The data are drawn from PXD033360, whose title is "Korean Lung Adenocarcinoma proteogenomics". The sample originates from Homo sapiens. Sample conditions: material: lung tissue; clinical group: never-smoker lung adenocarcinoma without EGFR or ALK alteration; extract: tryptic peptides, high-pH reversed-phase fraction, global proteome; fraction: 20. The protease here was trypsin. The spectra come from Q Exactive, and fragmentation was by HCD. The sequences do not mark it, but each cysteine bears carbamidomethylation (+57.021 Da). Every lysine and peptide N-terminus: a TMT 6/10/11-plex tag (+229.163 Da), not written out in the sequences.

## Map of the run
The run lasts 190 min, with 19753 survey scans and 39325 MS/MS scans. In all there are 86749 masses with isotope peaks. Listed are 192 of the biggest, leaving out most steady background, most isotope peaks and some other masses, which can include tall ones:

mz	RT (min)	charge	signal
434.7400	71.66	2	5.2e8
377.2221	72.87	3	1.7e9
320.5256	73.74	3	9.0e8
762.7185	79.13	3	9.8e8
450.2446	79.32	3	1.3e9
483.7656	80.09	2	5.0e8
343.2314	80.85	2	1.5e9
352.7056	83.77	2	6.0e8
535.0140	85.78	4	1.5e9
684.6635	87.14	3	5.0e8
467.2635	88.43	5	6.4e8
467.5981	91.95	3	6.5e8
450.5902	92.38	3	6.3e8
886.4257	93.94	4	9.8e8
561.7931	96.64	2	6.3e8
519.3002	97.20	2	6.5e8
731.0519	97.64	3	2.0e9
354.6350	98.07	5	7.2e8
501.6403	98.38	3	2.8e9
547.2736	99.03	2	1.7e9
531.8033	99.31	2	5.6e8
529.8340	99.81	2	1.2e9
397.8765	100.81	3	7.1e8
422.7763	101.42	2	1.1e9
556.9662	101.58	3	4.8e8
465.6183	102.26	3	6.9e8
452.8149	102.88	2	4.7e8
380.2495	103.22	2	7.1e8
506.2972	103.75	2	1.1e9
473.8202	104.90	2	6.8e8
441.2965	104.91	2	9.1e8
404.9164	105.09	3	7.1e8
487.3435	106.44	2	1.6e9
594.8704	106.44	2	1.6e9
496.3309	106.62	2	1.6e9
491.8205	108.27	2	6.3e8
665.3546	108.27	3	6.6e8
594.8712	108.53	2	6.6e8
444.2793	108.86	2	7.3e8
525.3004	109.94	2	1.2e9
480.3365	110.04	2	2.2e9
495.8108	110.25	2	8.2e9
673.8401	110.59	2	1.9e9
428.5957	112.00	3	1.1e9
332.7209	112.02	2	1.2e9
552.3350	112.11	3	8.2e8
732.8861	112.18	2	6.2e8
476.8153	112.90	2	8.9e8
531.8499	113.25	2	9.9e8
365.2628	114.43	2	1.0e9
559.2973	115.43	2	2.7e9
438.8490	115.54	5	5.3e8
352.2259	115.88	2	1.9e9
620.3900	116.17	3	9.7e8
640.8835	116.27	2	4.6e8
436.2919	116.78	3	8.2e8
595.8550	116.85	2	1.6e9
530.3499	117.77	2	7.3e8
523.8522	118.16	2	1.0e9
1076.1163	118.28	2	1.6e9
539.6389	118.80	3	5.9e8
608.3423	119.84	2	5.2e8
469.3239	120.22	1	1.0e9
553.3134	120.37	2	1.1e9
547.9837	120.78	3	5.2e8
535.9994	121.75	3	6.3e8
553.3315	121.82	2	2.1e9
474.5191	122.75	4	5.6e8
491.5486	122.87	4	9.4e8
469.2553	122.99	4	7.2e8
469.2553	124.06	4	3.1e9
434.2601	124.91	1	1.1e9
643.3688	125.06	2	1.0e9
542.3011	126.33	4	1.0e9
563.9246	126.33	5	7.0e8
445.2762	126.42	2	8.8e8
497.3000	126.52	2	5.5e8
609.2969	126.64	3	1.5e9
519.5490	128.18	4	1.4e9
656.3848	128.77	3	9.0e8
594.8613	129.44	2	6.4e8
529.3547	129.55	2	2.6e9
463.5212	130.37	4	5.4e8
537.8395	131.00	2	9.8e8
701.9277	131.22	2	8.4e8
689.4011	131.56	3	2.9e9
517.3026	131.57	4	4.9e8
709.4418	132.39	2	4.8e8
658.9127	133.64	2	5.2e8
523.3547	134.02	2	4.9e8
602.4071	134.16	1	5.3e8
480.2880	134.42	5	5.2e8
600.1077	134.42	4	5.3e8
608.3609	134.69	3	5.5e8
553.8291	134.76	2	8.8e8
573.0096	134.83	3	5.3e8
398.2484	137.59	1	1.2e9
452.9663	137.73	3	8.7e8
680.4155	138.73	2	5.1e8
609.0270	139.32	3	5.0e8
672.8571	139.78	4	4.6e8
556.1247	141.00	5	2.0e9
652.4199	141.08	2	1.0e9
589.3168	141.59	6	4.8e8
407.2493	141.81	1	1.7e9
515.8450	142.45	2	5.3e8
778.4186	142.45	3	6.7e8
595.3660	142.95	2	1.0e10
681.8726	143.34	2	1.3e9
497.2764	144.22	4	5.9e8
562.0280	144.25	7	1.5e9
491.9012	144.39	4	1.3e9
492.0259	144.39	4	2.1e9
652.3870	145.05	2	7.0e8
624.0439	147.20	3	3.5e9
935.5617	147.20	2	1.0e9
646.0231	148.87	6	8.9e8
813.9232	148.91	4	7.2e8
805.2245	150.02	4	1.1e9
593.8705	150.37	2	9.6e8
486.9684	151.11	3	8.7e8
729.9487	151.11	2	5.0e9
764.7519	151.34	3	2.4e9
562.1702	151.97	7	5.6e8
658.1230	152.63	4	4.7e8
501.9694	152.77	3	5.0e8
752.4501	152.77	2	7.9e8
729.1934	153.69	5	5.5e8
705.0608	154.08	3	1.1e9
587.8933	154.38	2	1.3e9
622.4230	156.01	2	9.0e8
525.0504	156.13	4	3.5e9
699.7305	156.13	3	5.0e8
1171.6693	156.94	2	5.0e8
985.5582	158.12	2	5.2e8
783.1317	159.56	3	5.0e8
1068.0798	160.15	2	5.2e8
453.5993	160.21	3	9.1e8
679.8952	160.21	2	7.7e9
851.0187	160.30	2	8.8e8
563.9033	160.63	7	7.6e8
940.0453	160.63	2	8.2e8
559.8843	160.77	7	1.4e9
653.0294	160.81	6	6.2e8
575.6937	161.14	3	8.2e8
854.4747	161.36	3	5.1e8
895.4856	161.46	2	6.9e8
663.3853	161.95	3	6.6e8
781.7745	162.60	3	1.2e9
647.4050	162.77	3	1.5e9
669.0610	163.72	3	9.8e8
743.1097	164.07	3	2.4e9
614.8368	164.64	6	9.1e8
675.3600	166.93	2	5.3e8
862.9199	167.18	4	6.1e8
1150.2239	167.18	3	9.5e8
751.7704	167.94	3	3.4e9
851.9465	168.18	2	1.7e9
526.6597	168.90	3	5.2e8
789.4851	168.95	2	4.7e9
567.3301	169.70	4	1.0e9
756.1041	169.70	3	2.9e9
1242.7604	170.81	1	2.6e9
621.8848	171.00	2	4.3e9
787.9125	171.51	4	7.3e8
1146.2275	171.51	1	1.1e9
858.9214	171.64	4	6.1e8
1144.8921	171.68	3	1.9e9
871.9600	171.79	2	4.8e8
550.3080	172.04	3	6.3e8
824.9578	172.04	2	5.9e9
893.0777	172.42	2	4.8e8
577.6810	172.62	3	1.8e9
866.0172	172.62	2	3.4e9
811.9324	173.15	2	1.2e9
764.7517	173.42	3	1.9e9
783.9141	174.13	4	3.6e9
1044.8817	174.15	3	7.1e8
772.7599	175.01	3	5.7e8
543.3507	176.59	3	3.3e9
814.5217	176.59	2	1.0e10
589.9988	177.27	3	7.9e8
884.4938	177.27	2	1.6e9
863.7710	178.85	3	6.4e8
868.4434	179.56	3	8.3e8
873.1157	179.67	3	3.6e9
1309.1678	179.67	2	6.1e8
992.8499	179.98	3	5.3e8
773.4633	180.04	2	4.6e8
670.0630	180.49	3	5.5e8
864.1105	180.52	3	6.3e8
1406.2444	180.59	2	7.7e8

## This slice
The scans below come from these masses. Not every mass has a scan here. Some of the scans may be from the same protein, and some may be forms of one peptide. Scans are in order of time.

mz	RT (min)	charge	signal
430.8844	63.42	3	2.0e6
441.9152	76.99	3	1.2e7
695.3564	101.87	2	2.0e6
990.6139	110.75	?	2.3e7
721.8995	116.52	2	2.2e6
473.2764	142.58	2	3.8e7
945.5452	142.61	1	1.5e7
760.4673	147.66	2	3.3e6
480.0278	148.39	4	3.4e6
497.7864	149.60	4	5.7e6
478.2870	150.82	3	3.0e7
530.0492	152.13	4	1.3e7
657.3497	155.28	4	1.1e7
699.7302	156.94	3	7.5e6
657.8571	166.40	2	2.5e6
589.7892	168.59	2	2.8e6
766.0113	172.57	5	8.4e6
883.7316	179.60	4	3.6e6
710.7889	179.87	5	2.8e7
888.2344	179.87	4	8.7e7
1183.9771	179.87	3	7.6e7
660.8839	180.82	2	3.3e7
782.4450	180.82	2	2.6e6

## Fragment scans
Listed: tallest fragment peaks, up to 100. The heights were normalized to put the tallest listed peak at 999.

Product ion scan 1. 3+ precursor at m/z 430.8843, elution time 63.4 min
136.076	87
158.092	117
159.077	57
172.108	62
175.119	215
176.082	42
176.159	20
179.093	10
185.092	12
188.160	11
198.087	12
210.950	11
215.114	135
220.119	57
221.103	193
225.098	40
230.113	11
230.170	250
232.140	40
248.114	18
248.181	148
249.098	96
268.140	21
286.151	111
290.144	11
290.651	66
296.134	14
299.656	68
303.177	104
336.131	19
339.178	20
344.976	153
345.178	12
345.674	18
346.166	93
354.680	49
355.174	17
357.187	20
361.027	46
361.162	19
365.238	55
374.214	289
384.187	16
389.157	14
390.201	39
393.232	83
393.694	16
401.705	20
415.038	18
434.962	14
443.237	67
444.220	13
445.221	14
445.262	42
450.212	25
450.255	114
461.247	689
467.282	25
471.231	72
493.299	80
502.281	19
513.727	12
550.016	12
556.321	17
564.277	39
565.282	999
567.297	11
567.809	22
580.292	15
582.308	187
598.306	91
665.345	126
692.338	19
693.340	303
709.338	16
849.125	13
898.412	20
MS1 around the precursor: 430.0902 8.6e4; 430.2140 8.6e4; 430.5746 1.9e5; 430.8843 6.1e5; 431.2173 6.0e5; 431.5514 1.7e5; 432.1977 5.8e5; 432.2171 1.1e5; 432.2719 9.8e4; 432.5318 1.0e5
Fragment matches: {"y_1 +R": 175.119, "y_2 +G": 232.140, "y_3 +A": 303.177, "y_4 +A": 374.214, "y_5 +S": 461.247, "y_6 +H": 598.306, "y_6^2": 299.656, "y_9 +GDQ": 898.412, "b_1 +Y": 393.232, "b_2 +G": 450.255, "b_3 +D": 565.282, "b_4 +Q": 693.340, "y_1-17": 158.092, "y_2-17": 215.114, "y_3-17": 286.151, "y_4-17": 357.187, "y_5-18": 443.237, "y_5-17": 444.220, "y_6-18": 580.292, "y_6-18^2": 290.651, "y_7-17": 709.338, "y_7-18^2": 354.680, "y_7-17^2": 355.174, "b_6-18^2": 450.212, "a_1": 365.238, "a_4": 665.345, "int SA": 159.077, "int HS": 225.098, "int SAA": 230.113, "int HSA": 296.134, "Imm-Y": 136.076, "whole tag": 230.170}
Assignment: YGDQHSAAGR
Estimated probability: 99%

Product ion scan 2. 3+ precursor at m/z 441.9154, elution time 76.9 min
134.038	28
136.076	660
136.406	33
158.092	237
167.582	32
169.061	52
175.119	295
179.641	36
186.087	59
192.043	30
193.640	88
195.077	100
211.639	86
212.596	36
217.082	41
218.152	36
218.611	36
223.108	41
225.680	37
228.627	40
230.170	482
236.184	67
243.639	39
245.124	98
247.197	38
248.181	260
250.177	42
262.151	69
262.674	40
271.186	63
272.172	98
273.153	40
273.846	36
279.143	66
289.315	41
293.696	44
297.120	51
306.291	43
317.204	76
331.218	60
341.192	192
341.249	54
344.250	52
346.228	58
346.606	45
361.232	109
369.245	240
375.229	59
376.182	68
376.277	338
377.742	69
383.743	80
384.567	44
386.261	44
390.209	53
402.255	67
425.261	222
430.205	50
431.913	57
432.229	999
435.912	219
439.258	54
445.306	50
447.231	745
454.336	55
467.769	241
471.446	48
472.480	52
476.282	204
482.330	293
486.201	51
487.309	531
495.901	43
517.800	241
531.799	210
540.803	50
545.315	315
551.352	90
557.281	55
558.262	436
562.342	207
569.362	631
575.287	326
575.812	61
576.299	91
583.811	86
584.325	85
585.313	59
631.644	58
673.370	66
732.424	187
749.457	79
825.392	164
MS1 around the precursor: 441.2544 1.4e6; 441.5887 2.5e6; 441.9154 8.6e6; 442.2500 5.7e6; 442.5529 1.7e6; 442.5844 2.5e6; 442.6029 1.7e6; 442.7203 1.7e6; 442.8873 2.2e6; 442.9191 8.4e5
Fragment matches: {"y_1 +R": 175.119, "y_2 +S": 262.151, "y_3 +Q": 390.209, "y_4 +G": 447.231, "y_5 +Q": 575.287, "y_7 +SY": 825.392, "b_1^2 +R": 193.640, "b_3^2 +LS": 293.696, "b_4 +Y": 749.457, "b_4^2": 375.229, "b_5^2 +Q": 439.258, "b_6^2 +G": 467.769, "b_7^2 +Q": 531.799, "y_1-17": 158.092, "y_2-17": 245.124, "y_4-17": 430.205, "y_5-18": 557.281, "y_5-17": 558.262, "y_5-18^2": 279.143, "b_2-17": 482.330, "b_3-17": 569.362, "b_4-17": 732.424, "parent-18^3": 435.912, "int QG": 186.087, "Imm-Y": 136.076, "whole tag": 230.170}
Assignment: RLSYQGQSR
Estimated probability: 99%

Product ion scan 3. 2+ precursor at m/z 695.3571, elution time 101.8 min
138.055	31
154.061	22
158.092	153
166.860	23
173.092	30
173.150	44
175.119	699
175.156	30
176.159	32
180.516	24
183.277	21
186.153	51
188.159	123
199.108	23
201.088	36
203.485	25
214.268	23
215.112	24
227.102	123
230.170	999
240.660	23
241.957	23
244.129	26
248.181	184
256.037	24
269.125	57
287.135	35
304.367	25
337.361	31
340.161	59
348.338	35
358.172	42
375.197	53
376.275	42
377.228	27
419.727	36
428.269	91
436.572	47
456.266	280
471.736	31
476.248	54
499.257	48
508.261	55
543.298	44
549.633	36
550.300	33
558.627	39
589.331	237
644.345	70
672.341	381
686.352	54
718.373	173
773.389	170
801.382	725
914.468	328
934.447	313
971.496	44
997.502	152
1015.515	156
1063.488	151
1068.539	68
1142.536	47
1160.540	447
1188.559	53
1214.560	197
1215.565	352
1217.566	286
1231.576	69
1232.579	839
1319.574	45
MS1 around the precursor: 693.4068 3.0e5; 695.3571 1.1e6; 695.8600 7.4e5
Fragment matches: {"y_1 +R": 175.119, "y_3 +AE": 375.197, "y_4 +T": 476.248, "y_5 +L": 589.331, "y_6 +E": 718.373, "y_8 +SE": 934.447, "y_9 +E": 1063.488, "b_2 +PE": 456.266, "b_3 +S": 543.298, "b_4 +E": 672.341, "b_5 +E": 801.382, "b_6 +L": 914.468, "b_7 +T": 1015.515, "y_1-17": 158.092, "y_2-17": 287.135, "y_3-17": 358.172, "b_7-18": 997.502, "b_8-18": 1068.539, "a_2": 428.269, "a_4": 644.345, "a_5": 773.389, "parent-18^2": 686.352, "int TA": 173.092, "int AE": 201.088, "whole tag": 230.170}
Assignment: PESEELTAER
Estimated probability: 99%

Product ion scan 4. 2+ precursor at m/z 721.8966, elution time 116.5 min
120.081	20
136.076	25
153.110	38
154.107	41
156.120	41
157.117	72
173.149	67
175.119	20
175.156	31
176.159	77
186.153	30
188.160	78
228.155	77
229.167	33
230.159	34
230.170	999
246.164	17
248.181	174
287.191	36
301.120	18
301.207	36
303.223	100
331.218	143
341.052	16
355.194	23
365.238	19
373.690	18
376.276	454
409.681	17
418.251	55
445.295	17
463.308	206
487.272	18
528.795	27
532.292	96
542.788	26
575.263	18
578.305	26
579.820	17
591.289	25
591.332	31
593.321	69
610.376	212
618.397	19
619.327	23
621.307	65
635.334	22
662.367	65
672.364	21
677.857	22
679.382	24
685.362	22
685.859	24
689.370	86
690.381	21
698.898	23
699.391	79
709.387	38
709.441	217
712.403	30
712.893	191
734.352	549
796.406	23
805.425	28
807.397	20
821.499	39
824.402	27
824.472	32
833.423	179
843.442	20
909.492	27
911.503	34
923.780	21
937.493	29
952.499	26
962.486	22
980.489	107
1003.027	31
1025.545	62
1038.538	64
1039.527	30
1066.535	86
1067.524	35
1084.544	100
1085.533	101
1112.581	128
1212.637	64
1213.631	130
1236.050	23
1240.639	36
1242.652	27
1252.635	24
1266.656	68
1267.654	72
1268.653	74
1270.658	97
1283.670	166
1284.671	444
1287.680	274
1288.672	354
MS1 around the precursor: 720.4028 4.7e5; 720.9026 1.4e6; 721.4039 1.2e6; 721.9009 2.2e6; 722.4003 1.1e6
Fragment matches: {"y_1 +K": 376.276, "y_2 +S": 463.308, "y_3 +F": 610.376, "y_4 +V": 709.441, "y_5 +D": 824.472, "y_6 +S": 911.503, "y_7 +N": 1025.545, "y_8 +S": 1112.581, "b_1 +T": 331.218, "b_2 +S": 418.251, "b_3 +N": 532.292, "b_4 +S": 619.327, "b_5 +D": 734.352, "b_6 +V": 833.423, "b_7 +F": 980.489, "b_8 +S": 1067.524, "y_2-18": 445.295, "b_7-18": 962.486, "a_1": 303.223, "a_4": 591.332, "a_6": 805.425, "a_7": 952.499, "a_8": 1039.527, "parent-18^2": 712.893, "Imm-F": 120.081, "whole tag": 230.170}
Assignment: TSNSDVFSK
Estimated probability: 99%

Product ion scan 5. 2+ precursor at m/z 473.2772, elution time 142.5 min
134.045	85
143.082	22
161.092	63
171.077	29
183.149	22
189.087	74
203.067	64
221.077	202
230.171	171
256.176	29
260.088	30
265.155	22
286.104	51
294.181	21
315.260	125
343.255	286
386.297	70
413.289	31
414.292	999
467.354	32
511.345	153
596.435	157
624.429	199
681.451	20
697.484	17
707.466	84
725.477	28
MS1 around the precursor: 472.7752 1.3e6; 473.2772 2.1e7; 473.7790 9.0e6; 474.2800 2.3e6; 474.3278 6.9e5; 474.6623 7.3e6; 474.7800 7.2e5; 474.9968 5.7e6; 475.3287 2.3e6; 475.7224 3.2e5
Fragment matches: {"y_1 +D": 134.045, "y_2 +S": 221.077, "b_1 +L": 343.255, "b_2 +A": 414.292, "b_3 +P": 511.345, "b_4 +I": 624.429, "b_5 +T": 725.477, "y_2-18": 203.067, "b_5-18": 707.466, "a_1": 315.260, "a_2": 386.297, "a_4": 596.435, "a_5": 697.484, "int TS-28": 161.092, "int TS-18": 171.077, "int TS": 189.087, "whole tag": 230.171}
Assignment: LAPITSD
Estimated probability: 99%

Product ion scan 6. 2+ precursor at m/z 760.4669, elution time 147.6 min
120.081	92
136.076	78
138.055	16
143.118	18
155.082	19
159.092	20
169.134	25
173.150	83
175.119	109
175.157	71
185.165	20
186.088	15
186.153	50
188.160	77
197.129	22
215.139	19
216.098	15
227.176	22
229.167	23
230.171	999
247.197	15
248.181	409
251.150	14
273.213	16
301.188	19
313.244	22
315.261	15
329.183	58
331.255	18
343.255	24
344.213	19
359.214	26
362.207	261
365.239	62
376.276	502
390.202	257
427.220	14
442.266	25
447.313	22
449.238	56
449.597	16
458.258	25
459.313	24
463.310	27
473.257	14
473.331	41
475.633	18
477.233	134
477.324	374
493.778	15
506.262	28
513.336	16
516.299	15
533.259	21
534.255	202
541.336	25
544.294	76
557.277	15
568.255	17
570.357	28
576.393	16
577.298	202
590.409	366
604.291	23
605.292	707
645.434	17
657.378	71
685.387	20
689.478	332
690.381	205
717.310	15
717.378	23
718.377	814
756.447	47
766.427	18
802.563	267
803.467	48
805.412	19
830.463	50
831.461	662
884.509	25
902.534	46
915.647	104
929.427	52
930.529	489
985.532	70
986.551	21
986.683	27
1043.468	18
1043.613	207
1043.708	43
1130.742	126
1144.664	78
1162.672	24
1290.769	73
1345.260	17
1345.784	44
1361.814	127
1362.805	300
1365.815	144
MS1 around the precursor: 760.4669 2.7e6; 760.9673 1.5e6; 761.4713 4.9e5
Fragment matches: {"y_1 +K": 376.276, "y_2 +T": 477.324, "y_3 +L": 590.409, "y_4 +V": 689.478, "y_5 +I": 802.563, "y_6 +I": 915.647, "y_7 +A": 986.683, "y_8 +G": 1043.708, "y_9 +S": 1130.742, "b_1 +C": 390.202, "b_2 +S": 477.233, "b_3 +G": 534.255, "b_4 +A": 605.292, "b_5 +I": 718.377, "b_6 +I": 831.461, "b_7 +V": 930.529, "b_8 +L": 1043.613, "b_9 +T": 1144.664, "y_2-18": 459.313, "a_1": 362.207, "a_2": 449.238, "a_3": 506.262, "a_4": 577.298, "a_5": 690.381, "a_6": 803.467, "a_7": 902.534, "int LT-18": 197.129, "int LT": 215.139, "int SGA": 216.098, "int II": 227.176, "int SGAI": 329.183, "whole tag": 230.171}
Assignment: CSGAIIVLTK
Estimated probability: 99%

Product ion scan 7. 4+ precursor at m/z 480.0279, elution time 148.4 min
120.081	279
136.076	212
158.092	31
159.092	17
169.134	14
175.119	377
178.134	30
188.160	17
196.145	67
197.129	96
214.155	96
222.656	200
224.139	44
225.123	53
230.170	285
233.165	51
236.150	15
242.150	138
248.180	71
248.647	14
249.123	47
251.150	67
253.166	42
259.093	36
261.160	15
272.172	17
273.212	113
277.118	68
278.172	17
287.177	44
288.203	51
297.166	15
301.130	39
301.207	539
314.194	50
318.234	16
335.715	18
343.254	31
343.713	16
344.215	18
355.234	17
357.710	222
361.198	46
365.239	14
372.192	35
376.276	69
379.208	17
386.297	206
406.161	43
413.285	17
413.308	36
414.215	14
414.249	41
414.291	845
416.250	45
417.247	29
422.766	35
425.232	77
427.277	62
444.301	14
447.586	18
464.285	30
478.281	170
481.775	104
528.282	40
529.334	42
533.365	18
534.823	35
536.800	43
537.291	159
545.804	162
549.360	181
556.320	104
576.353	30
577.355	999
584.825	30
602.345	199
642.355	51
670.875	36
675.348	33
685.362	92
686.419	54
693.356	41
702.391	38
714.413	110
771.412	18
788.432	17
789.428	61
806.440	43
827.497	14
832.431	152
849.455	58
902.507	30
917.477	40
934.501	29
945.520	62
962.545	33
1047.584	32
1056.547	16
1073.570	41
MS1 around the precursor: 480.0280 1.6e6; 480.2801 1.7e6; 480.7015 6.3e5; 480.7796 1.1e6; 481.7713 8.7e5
Fragment matches: {"y_1 +R": 175.119, "y_3 +LR": 444.301, "y_3^2": 222.656, "y_4^2 +E": 287.177, "y_5 +E": 702.391, "y_6 +F": 849.455, "y_6^2": 425.232, "y_7 +L": 962.545, "y_7^2": 481.775, "y_8^2 +Q": 545.804, "y_9^2 +L": 602.345, "y_10^2 +H": 670.875, "y_10^3": 447.586, "b_1 +A": 301.207, "b_2 +I": 414.291, "b_3 +Y": 577.355, "b_4 +H": 714.413, "b_4^2": 357.710, "b_5 +L": 827.497, "b_5^2": 414.249, "b_6^2 +Q": 478.281, "b_7^2 +L": 534.823, "y_1-17": 158.092, "y_2-17": 314.194, "y_3-17": 427.277, "y_4-17": 556.320, "y_4-18^2": 278.172, "y_5-17": 685.362, "y_6-17": 832.431, "y_7-17": 945.520, "y_8-17": 1073.570, "y_8-18^2": 536.800, "y_8-17^2": 537.291, "a_1": 273.212, "a_2": 386.297, "a_3": 549.360, "a_4": 686.419, "int LQ-28": 214.155, "int LF-28": 233.165, "int LQ": 242.150, "int FE-28": 249.123, "int HL": 251.150, "int EE": 259.093, "int LF": 261.160, "int FE": 277.118, "int YH": 301.130, "int LQL": 355.234, "int HLQ": 379.208, "int FEE": 406.161, "int IYH": 414.215, "Imm-F": 120.081, "Imm-Y": 136.076, "whole tag": 230.170}
Assignment: AIYHLQLFEELRR
Estimated probability: 99%

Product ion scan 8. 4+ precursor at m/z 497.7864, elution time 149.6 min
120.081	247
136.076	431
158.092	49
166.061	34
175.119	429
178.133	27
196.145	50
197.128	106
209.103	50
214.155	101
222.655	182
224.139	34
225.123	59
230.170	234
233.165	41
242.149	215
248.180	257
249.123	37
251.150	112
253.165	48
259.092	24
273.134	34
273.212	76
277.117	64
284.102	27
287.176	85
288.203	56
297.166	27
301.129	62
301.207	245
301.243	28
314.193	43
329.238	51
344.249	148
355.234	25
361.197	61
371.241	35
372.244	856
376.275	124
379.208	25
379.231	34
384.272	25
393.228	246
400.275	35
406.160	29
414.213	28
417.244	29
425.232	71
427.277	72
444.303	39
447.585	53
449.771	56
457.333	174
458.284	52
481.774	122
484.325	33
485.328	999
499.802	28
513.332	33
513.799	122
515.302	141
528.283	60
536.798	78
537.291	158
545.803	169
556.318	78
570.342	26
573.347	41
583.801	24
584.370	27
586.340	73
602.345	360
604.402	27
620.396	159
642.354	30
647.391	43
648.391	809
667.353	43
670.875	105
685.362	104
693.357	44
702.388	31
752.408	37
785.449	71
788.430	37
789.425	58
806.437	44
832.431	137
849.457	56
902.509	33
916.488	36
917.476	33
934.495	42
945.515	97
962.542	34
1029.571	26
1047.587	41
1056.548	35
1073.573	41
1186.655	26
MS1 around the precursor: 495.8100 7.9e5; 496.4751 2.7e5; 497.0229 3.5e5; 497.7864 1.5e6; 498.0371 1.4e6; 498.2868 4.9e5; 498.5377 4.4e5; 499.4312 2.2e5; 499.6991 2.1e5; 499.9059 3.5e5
Compared with scan 7, this peptide measures about 71.03 Da heavier. Recurring here: scan 7's y_6, y_6^2, y_7, y_7^2, y_8^2, y_9^2, y_10^2 and y_10^3. Moved by the same mass, divided by the ion's charge: that scan's b_2 to 485.328 (b_3 here), b_3 to 648.391 (b_4 here), b_4 to 785.449 (b_5 here), b_4^2 to 393.228 (b_5^2 here), b_5^2 to 449.771 (b_6^2 here).
Fragment matches: {"y_1 +R": 175.119, "y_3 +LR": 444.303, "y_3^2": 222.655, "y_4 +E": 573.347, "y_4^2": 287.176, "y_5 +E": 702.388, "y_6 +F": 849.457, "y_6^2": 425.232, "y_7 +L": 962.542, "y_7^2": 481.774, "y_8^2 +Q": 545.803, "y_9^2 +L": 602.345, "y_10^2 +H": 670.875, "y_10^3": 447.585, "y_11^2 +Y": 752.408, "b_1 +A": 301.207, "b_2 +A": 372.244, "b_3 +I": 485.328, "b_4 +Y": 648.391, "b_5 +H": 785.449, "b_5^2": 393.228, "b_6^2 +L": 449.771, "b_7^2 +Q": 513.799, "b_8^2 +L": 570.342, "y_1-17": 158.092, "y_2-17": 314.193, "y_3-17": 427.277, "y_4-17": 556.318, "y_5-17": 685.362, "y_6-17": 832.431, "y_7-17": 945.515, "y_8-17": 1073.573, "y_8-18^2": 536.798, "y_8-17^2": 537.291, "y_9-17": 1186.655, "a_1": 273.212, "a_2": 344.249, "a_3": 457.333, "a_4": 620.396, "int LQ-28": 214.155, "int LQ": 242.149, "int FE-28": 249.123, "int HL": 251.150, "int EE": 259.092, "int YH-28": 273.134, "int FE": 277.117, "int YH": 301.129, "int LQL": 355.234, "int HLQ": 379.208, "int FEE": 406.160, "int IYH": 414.213, "Imm-F": 120.081, "Imm-Y": 136.076, "whole tag": 230.170}
Assignment: AAIYHLQLFEELRR
Estimated probability: 99%

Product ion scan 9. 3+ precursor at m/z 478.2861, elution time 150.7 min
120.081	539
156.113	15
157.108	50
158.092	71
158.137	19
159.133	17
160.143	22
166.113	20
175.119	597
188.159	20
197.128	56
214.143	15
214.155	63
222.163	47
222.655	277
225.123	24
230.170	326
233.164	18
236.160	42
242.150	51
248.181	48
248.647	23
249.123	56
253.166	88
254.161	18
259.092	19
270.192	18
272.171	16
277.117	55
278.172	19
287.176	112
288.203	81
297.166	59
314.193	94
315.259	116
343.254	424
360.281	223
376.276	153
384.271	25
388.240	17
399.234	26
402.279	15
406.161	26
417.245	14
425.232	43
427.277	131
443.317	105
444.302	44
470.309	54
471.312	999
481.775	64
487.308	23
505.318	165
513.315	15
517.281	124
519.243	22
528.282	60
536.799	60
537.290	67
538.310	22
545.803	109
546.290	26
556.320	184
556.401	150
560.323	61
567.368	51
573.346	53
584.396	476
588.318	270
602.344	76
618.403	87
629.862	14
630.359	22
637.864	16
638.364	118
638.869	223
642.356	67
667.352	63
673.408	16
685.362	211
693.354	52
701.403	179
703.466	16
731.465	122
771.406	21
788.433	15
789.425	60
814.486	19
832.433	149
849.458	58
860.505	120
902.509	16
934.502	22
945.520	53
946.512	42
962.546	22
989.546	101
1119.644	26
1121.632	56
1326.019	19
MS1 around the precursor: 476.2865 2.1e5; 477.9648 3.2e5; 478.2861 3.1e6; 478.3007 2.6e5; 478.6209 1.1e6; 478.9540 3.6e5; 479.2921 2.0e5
Compared with scan 7, this peptide measures about 484.25 Da lighter. Recurring here: scan 7's y_3, y_3^2, y_4^2, y_6, y_6^2, y_7, y_7^2 and y_8^2. Shifted by that mass: scan 7's b_5 to 343.254 (b_1 here).
Fragment matches: {"y_1 +R": 175.119, "y_2^2 +R": 166.113, "y_3 +L": 444.302, "y_3^2": 222.655, "y_4 +E": 573.346, "y_4^2": 287.176, "y_6 +FE": 849.458, "y_6^2": 425.232, "y_7 +L": 962.546, "y_7^2": 481.775, "y_8^2 +Q": 545.803, "b_1 +L": 343.254, "b_2 +Q": 471.312, "b_3 +L": 584.396, "b_4 +F": 731.465, "b_5 +E": 860.505, "b_6 +E": 989.546, "y_1-18": 157.108, "y_1-17": 158.092, "y_2-17": 314.193, "y_3-17": 427.277, "y_3-17^2": 214.143, "y_4-17": 556.320, "y_4-18^2": 278.172, "y_5-17": 685.362, "y_6-17": 832.433, "y_7-17": 945.520, "y_8-18^2": 536.799, "y_8-17^2": 537.290, "b_3-17": 567.368, "a_1": 315.259, "a_2": 443.317, "a_3": 556.401, "a_4": 703.466, "int QL-28": 214.155, "int QL": 242.150, "int FE-28": 249.123, "int EE": 259.092, "int LR": 270.192, "int FE": 277.117, "int ELR": 399.234, "int FEE": 406.161, "int LFEE": 519.243, "Imm-F": 120.081, "whole tag": 230.170}
Assignment: LQLFEELRR
Estimated probability: 99%

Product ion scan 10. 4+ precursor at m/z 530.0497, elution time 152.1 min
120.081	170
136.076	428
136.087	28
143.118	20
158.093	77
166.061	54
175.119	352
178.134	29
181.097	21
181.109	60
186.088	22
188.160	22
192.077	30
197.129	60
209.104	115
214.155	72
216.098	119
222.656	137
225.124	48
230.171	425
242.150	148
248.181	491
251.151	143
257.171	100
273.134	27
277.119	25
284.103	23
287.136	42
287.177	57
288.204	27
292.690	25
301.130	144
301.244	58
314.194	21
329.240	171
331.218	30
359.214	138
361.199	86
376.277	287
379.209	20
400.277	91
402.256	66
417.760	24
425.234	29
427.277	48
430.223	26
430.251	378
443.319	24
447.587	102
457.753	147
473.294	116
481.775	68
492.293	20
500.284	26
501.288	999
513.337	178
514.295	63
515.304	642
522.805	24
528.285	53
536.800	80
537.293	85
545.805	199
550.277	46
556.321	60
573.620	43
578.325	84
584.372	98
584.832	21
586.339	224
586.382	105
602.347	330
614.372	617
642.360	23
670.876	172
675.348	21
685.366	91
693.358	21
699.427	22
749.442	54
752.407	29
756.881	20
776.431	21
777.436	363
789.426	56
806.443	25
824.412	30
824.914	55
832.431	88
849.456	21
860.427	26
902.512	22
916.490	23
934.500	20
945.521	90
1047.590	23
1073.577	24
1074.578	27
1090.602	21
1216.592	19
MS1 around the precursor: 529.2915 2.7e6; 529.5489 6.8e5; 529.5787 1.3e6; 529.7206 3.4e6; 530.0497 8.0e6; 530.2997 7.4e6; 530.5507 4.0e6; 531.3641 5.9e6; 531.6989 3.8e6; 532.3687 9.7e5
Compared with scan 8, the neutral mass is about 129.05 Da heavier. Shared peaks include that scan's y_6, y_6^2, y_7^2, y_8^2, y_9^2, y_10^2, y_10^3 and y_11^2. Moved by the same mass, divided by the ion's charge: that scan's b_1 to 430.251 (b_2 here), b_2 to 501.288 (b_3 here), b_3 to 614.372 (b_4 here), b_4 to 777.436 (b_5 here), b_5^2 to 457.753 (b_6^2 here).
Fragment matches: {"y_1 +R": 175.119, "y_2 +R": 331.218, "y_3^2 +L": 222.656, "y_4^2 +E": 287.177, "y_6 +FE": 849.456, "y_6^2": 425.234, "y_7^2 +L": 481.775, "y_8 +Q": 1090.602, "y_8^2": 545.805, "y_9^2 +L": 602.347, "y_10^2 +H": 670.876, "y_10^3": 447.587, "y_11^2 +Y": 752.407, "b_1 +E": 359.214, "b_2 +A": 430.251, "b_3 +A": 501.288, "b_4 +I": 614.372, "b_5 +Y": 777.436, "b_6^2 +H": 457.753, "b_7^2 +L": 514.295, "b_8^2 +Q": 578.325, "y_1-17": 158.093, "y_2-17": 314.194, "y_3-17": 427.277, "y_4-17": 556.321, "y_5-17": 685.366, "y_6-17": 832.431, "y_7-17": 945.521, "y_8-17": 1073.577, "y_8-18^2": 536.800, "y_8-17^2": 537.293, "a_2": 402.256, "a_3": 473.294, "a_4": 586.382, "a_5": 749.442, "int LQ-28": 214.155, "int LQ": 242.150, "int HL": 251.151, "int YH-28": 273.134, "int FE": 277.119, "int YH": 301.130, "int HLQ": 379.209, "int HLQL": 492.293, "Imm-F": 120.081, "Imm-Y": 136.076, "whole tag": 230.171, "y_8-17+i": 1074.578}
Assignment: EAAIYHLQLFEELRR
Estimated probability: 99%

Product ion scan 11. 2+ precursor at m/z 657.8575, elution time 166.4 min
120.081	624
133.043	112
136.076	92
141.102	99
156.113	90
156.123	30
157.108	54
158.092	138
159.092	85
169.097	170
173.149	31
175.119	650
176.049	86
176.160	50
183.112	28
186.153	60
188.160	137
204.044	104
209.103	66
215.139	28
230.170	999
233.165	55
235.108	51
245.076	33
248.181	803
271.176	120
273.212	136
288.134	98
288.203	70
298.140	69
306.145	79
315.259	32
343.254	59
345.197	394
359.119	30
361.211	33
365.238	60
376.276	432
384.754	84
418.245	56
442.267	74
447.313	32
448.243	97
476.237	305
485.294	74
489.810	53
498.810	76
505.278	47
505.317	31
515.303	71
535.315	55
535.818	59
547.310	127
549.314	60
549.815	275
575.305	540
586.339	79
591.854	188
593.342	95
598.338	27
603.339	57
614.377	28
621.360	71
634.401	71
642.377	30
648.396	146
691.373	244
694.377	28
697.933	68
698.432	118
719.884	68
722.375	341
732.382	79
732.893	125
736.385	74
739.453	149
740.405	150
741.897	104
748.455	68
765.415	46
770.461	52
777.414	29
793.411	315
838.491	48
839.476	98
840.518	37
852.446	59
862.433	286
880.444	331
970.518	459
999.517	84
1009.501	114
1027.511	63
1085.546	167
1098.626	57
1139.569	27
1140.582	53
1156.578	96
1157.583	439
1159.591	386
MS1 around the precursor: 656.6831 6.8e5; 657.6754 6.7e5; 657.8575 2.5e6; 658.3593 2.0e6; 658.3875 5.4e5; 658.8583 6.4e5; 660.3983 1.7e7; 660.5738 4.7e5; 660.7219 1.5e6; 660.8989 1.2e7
Fragment matches: {"y_1 +R": 175.119, "y_2 +I": 288.203, "y_5 +ASF": 593.342, "y_6 +F": 740.405, "y_7 +V": 839.476, "y_8 +M": 970.518, "b_1 +D": 345.197, "b_2 +M": 476.237, "b_3 +V": 575.305, "b_4 +F": 722.375, "b_5 +A": 793.411, "b_6 +S": 880.444, "b_7 +F": 1027.511, "y_1-18": 157.108, "y_1-17": 158.092, "y_2-17": 271.176, "y_3-17": 418.245, "y_4-17": 505.278, "b_6-18": 862.433, "b_7-18": 1009.501, "a_2": 448.243, "a_3": 547.310, "a_4": 694.377, "a_5": 765.415, "a_6": 852.446, "a_7": 999.517, "int FAS-18": 288.134, "int FAS": 306.145, "Imm-F": 120.081, "whole tag": 230.170}
Assignment: DMVFASFIR
Estimated probability: 99%

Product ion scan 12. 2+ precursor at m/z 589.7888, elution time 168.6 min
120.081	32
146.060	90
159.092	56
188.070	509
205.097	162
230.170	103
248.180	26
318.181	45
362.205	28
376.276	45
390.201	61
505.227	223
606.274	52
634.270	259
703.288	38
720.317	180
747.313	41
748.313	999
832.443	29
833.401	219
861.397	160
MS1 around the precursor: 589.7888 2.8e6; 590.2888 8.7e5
Fragment matches: {"y_1 +W": 205.097, "y_2 +L": 318.181, "b_1 +C": 390.201, "b_2 +D": 505.227, "b_3 +E": 634.270, "b_4 +N": 748.313, "b_5 +I": 861.397, "a_1": 362.205, "a_3": 606.274, "a_4": 720.317, "a_5": 833.401, "Imm-W": 159.092, "whole tag": 230.170}
Assignment: CDENILW
Estimated probability: 99%

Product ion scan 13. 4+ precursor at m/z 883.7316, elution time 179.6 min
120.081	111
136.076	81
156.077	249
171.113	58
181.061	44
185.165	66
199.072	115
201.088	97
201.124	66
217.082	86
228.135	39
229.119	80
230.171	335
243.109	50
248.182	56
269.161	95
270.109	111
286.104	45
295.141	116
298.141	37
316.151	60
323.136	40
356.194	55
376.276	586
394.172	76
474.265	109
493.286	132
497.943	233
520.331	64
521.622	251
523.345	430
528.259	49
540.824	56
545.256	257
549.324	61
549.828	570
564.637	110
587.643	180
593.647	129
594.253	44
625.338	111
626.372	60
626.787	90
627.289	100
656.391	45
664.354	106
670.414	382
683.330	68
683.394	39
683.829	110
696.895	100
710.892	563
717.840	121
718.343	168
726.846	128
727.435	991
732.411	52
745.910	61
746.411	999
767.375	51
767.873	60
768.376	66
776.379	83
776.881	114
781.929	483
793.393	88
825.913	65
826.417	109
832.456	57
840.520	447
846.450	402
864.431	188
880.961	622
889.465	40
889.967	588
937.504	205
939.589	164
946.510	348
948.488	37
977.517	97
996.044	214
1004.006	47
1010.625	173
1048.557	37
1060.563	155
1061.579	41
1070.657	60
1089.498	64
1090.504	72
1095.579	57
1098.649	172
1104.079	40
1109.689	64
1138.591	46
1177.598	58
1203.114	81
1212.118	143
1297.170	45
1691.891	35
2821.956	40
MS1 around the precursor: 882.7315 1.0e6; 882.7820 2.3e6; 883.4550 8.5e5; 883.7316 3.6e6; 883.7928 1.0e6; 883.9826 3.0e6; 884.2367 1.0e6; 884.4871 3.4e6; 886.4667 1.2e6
Fragment matches: {"y_1 +K": 376.276, "y_2 +F": 523.345, "y_3 +F": 670.414, "y_4 +G": 727.435, "y_5 +I": 840.520, "y_6 +V": 939.589, "y_7 +A": 1010.625, "y_8 +V": 1109.689, "b_8^2": 493.286, "b_9 +L": 1098.649, "b_9^2": 549.828, "b_13^2": 710.892, "b_14^2 +A": 746.411, "b_15^2 +A": 781.929, "b_16 +E": 1691.891, "b_16^2": 846.450, "b_17^2 +S": 889.967, "b_18^2 +L": 946.510, "b_19^2 +V": 996.044, "b_20^2 +E": 1060.563, "b_21^2 +S": 1104.079, "b_23^2 +SE": 1212.118, "b_25^2 +VA": 1297.170, "b_9-18^2": 540.824, "b_17-18^2": 880.961, "b_18-18^2": 937.504, "b_22-18^2": 1138.591, "b_23-18^2": 1203.114, "a_9": 1070.657, "int VA": 171.113, "int ES-18": 199.072, "int AE": 201.088, "int SL": 201.124, "int ES": 217.082, "int VE": 229.119, "int VES-18": 298.141, "int VES": 316.151, "int PD[Dehydrated]GA": 323.136, "int PD[Dehydrated]GAA": 394.172, "Imm-F": 120.081, "whole tag": 230.171}
Assignment: RTGPAATTLPD[Dehydrated]GAAAESLVESSEVAVIGFFK
Estimated probability: 85%

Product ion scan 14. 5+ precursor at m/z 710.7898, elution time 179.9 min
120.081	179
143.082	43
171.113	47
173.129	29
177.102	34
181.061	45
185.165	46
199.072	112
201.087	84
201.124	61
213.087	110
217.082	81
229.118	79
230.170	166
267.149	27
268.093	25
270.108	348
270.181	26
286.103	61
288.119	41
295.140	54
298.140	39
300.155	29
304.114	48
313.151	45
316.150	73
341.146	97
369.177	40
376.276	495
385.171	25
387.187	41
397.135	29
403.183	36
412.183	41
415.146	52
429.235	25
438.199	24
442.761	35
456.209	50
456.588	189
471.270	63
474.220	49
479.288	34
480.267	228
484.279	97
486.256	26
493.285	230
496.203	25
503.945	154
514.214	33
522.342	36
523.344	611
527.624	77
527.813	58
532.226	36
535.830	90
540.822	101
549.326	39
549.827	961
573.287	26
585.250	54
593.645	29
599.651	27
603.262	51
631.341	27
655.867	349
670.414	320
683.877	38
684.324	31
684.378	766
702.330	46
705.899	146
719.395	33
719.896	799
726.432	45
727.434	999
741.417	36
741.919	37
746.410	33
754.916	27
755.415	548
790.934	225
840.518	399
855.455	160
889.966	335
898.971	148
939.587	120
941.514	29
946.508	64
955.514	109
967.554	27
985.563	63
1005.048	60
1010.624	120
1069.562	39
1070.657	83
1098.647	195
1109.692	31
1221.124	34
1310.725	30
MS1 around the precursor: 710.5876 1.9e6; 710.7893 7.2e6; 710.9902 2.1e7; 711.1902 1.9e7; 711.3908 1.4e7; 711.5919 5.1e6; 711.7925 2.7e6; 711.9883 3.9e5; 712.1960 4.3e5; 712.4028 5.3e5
Relative to scan 13, this peptide measures about 18.02 Da heavier. The peaks in common include scan 13's y_1, y_2, y_3, y_4, y_5, y_6, y_7 and y_8. Shifted by that mass, divided by the ion's charge: scan 13's b_13^2 to 719.896, b_14^2 to 755.415, b_15^2 to 790.934, b_16^2 to 855.455, b_17^2 to 898.971.
Fragment matches: {"y_1 +K": 376.276, "y_2 +F": 523.344, "y_3 +F": 670.414, "y_4 +G": 727.434, "y_5 +I": 840.518, "y_6 +V": 939.587, "y_7 +A": 1010.624, "y_8 +V": 1109.692, "b_7^2": 442.761, "b_8 +T": 985.563, "b_8^2": 493.285, "b_9 +L": 1098.647, "b_9^2": 549.827, "b_11 +PD": 1310.725, "b_11^2": 655.867, "b_12^2 +G": 684.378, "b_13^2 +A": 719.896, "b_14^2 +A": 755.415, "b_15^2 +A": 790.934, "b_16^2 +E": 855.455, "b_17^2 +S": 898.971, "b_18^2 +L": 955.514, "b_19^2 +V": 1005.048, "b_20^2 +E": 1069.562, "b_23^2 +SSE": 1221.124, "b_8-18": 967.554, "b_8-18^2": 484.279, "b_9-18^2": 540.822, "b_14-18^2": 746.410, "b_17-18^2": 889.966, "b_18-18^2": 946.508, "a_9": 1070.657, "int AA": 143.082, "int VA": 171.113, "int SL-28": 173.129, "int ES-18": 199.072, "int AE": 201.087, "int SL": 201.124, "int PD": 213.087, "int ES": 217.082, "int VE": 229.118, "int PDG": 270.108, "int VAV": 270.181, "int ESS-18": 286.103, "int AES": 288.119, "int VES-18": 298.140, "int EVA": 300.155, "int ESS": 304.114, "int VES": 316.150, "int PDGA": 341.146, "int SEVA": 387.187, "int VESS": 403.183, "int PDGAA": 412.183, "int ESLV": 429.235, "Imm-F": 120.081, "whole tag": 230.170}
Assignment: RTGPAATTLPDGAAAESLVESSEVAVIGFFK
Estimated probability: 99%

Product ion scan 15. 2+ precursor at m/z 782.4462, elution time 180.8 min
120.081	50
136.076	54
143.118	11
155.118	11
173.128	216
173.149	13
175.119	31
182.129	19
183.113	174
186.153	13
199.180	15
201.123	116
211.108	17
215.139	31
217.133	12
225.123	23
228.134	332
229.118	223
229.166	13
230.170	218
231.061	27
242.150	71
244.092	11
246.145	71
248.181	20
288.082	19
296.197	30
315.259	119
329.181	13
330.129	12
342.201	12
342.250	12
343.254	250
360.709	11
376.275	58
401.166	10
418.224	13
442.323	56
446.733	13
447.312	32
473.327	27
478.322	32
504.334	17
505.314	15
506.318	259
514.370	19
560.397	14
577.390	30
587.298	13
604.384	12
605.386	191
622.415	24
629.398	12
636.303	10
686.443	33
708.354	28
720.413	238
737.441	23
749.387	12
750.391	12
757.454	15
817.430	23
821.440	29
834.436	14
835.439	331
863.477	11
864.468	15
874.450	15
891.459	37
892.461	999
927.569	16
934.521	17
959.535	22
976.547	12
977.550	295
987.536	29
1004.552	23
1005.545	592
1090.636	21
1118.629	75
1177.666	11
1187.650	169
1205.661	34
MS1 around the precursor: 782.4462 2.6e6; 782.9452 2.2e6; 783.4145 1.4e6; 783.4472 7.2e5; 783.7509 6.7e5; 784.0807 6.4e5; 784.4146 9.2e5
Fragment matches: {"y_2 +QV": 246.145, "b_1 +I": 343.254, "b_2 +Y": 506.318, "b_3 +V": 605.386, "b_4 +D": 720.413, "b_5 +D": 835.439, "b_6 +G": 892.461, "b_7 +L": 1005.545, "b_8 +I": 1118.629, "b_9 +S": 1205.661, "y_2-18": 228.134, "y_2-17": 229.118, "y_3-17": 342.201, "b_5-18": 817.430, "b_6-18": 874.450, "b_7-18": 987.536, "b_9-18": 1187.650, "a_1": 315.259, "a_2": 478.322, "a_3": 577.390, "a_6": 864.468, "a_7": 977.550, "a_8": 1090.636, "a_9": 1177.666, "int IS-28": 173.128, "int IS-18": 183.113, "int IS": 201.123, "int DD": 231.061, "int LQ": 242.150, "int DDG": 288.082, "int SLQ": 329.181, "int VDD": 330.129, "int DDGL": 401.166, "Imm-Y": 136.076, "whole tag": 230.170}
Assignment: IYVDDGLISLQV
Estimated probability: 99%

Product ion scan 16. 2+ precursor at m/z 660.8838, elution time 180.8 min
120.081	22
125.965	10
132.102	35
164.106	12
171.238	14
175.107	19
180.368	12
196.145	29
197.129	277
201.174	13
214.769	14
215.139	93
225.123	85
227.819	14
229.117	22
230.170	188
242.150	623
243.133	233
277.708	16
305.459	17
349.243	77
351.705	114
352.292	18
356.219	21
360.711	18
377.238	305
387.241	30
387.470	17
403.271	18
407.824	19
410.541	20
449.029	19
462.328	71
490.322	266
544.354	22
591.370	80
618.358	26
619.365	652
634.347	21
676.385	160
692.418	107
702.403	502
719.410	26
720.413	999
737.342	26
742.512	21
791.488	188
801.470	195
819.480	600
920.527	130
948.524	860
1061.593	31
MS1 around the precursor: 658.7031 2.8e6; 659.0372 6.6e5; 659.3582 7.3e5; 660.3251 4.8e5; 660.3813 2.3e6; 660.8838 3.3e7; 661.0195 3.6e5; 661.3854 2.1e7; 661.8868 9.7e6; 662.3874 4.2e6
Fragment matches: {"y_1 +I": 132.102, "y_6": 702.403, "b_1 +F": 377.238, "b_2 +L": 490.322, "b_3 +E": 619.365, "b_4 +T": 720.413, "b_5 +V": 819.480, "b_6 +E": 948.524, "y_2-18": 242.150, "y_2-17": 243.133, "y_3-17": 356.219, "b_5-18": 801.470, "a_1": 349.243, "a_2": 462.328, "a_3": 591.370, "a_4": 692.418, "a_5": 791.488, "a_6": 920.527, "int VE": 229.117, "Imm-F": 120.081, "whole tag": 230.170}
Assignment: FLETVELQI
Estimated probability: 99%

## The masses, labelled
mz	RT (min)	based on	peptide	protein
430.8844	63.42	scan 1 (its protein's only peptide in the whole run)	YGDQHSAAGR	FRYL (rests on one peptide)
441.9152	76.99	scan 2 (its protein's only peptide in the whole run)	RLSYQGQSR	SARG (rests on one peptide)
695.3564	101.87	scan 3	PESEELTAER	P4HB
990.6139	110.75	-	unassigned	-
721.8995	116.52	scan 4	TSNSDVFSK	P4HB
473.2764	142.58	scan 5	LAPITSD	PKM
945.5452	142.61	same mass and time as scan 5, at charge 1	LAPITSD	PKM
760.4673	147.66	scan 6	CSGAIIVLTK	PKM
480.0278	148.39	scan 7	AIYHLQLFEELRR	PKM
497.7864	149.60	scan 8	AAIYHLQLFEELRR	PKM
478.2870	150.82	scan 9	LQLFEELRR	PKM
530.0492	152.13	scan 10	EAAIYHLQLFEELRR	PKM
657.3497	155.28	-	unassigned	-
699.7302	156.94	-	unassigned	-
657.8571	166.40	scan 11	DMVFASFIR	PKM
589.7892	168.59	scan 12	CDENILW	PKM
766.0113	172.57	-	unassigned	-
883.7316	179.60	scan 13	RTGPAATTLPD[Dehydrated]GAAAESLVESSEVAVIGFFK	P4HB
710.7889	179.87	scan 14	RTGPAATTLPDGAAAESLVESSEVAVIGFFK	P4HB
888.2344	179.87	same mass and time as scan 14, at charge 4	RTGPAATTLPDGAAAESLVESSEVAVIGFFK	P4HB
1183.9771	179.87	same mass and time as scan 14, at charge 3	RTGPAATTLPDGAAAESLVESSEVAVIGFFK	P4HB
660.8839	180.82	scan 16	FLETVELQI	RPL10A
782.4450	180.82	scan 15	IYVDDGLISLQV	PKM

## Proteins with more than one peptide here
- Scans 3, 4, 13 and 14: 3 peptides of Protein disulfide-isomerase (P4HB, P07237). These scans cover residues 132-162, 187-195 and 329-338 of its 508 residues.
- Scans 5, 6, 7, 8, 9, 10, 11, 12 and 15: 9 peptides of Pyruvate kinase PKM (PKM, P14618). These scans cover residues 152-158, 174-185, 238-246, 386-407 and 424-433 of its 531 residues.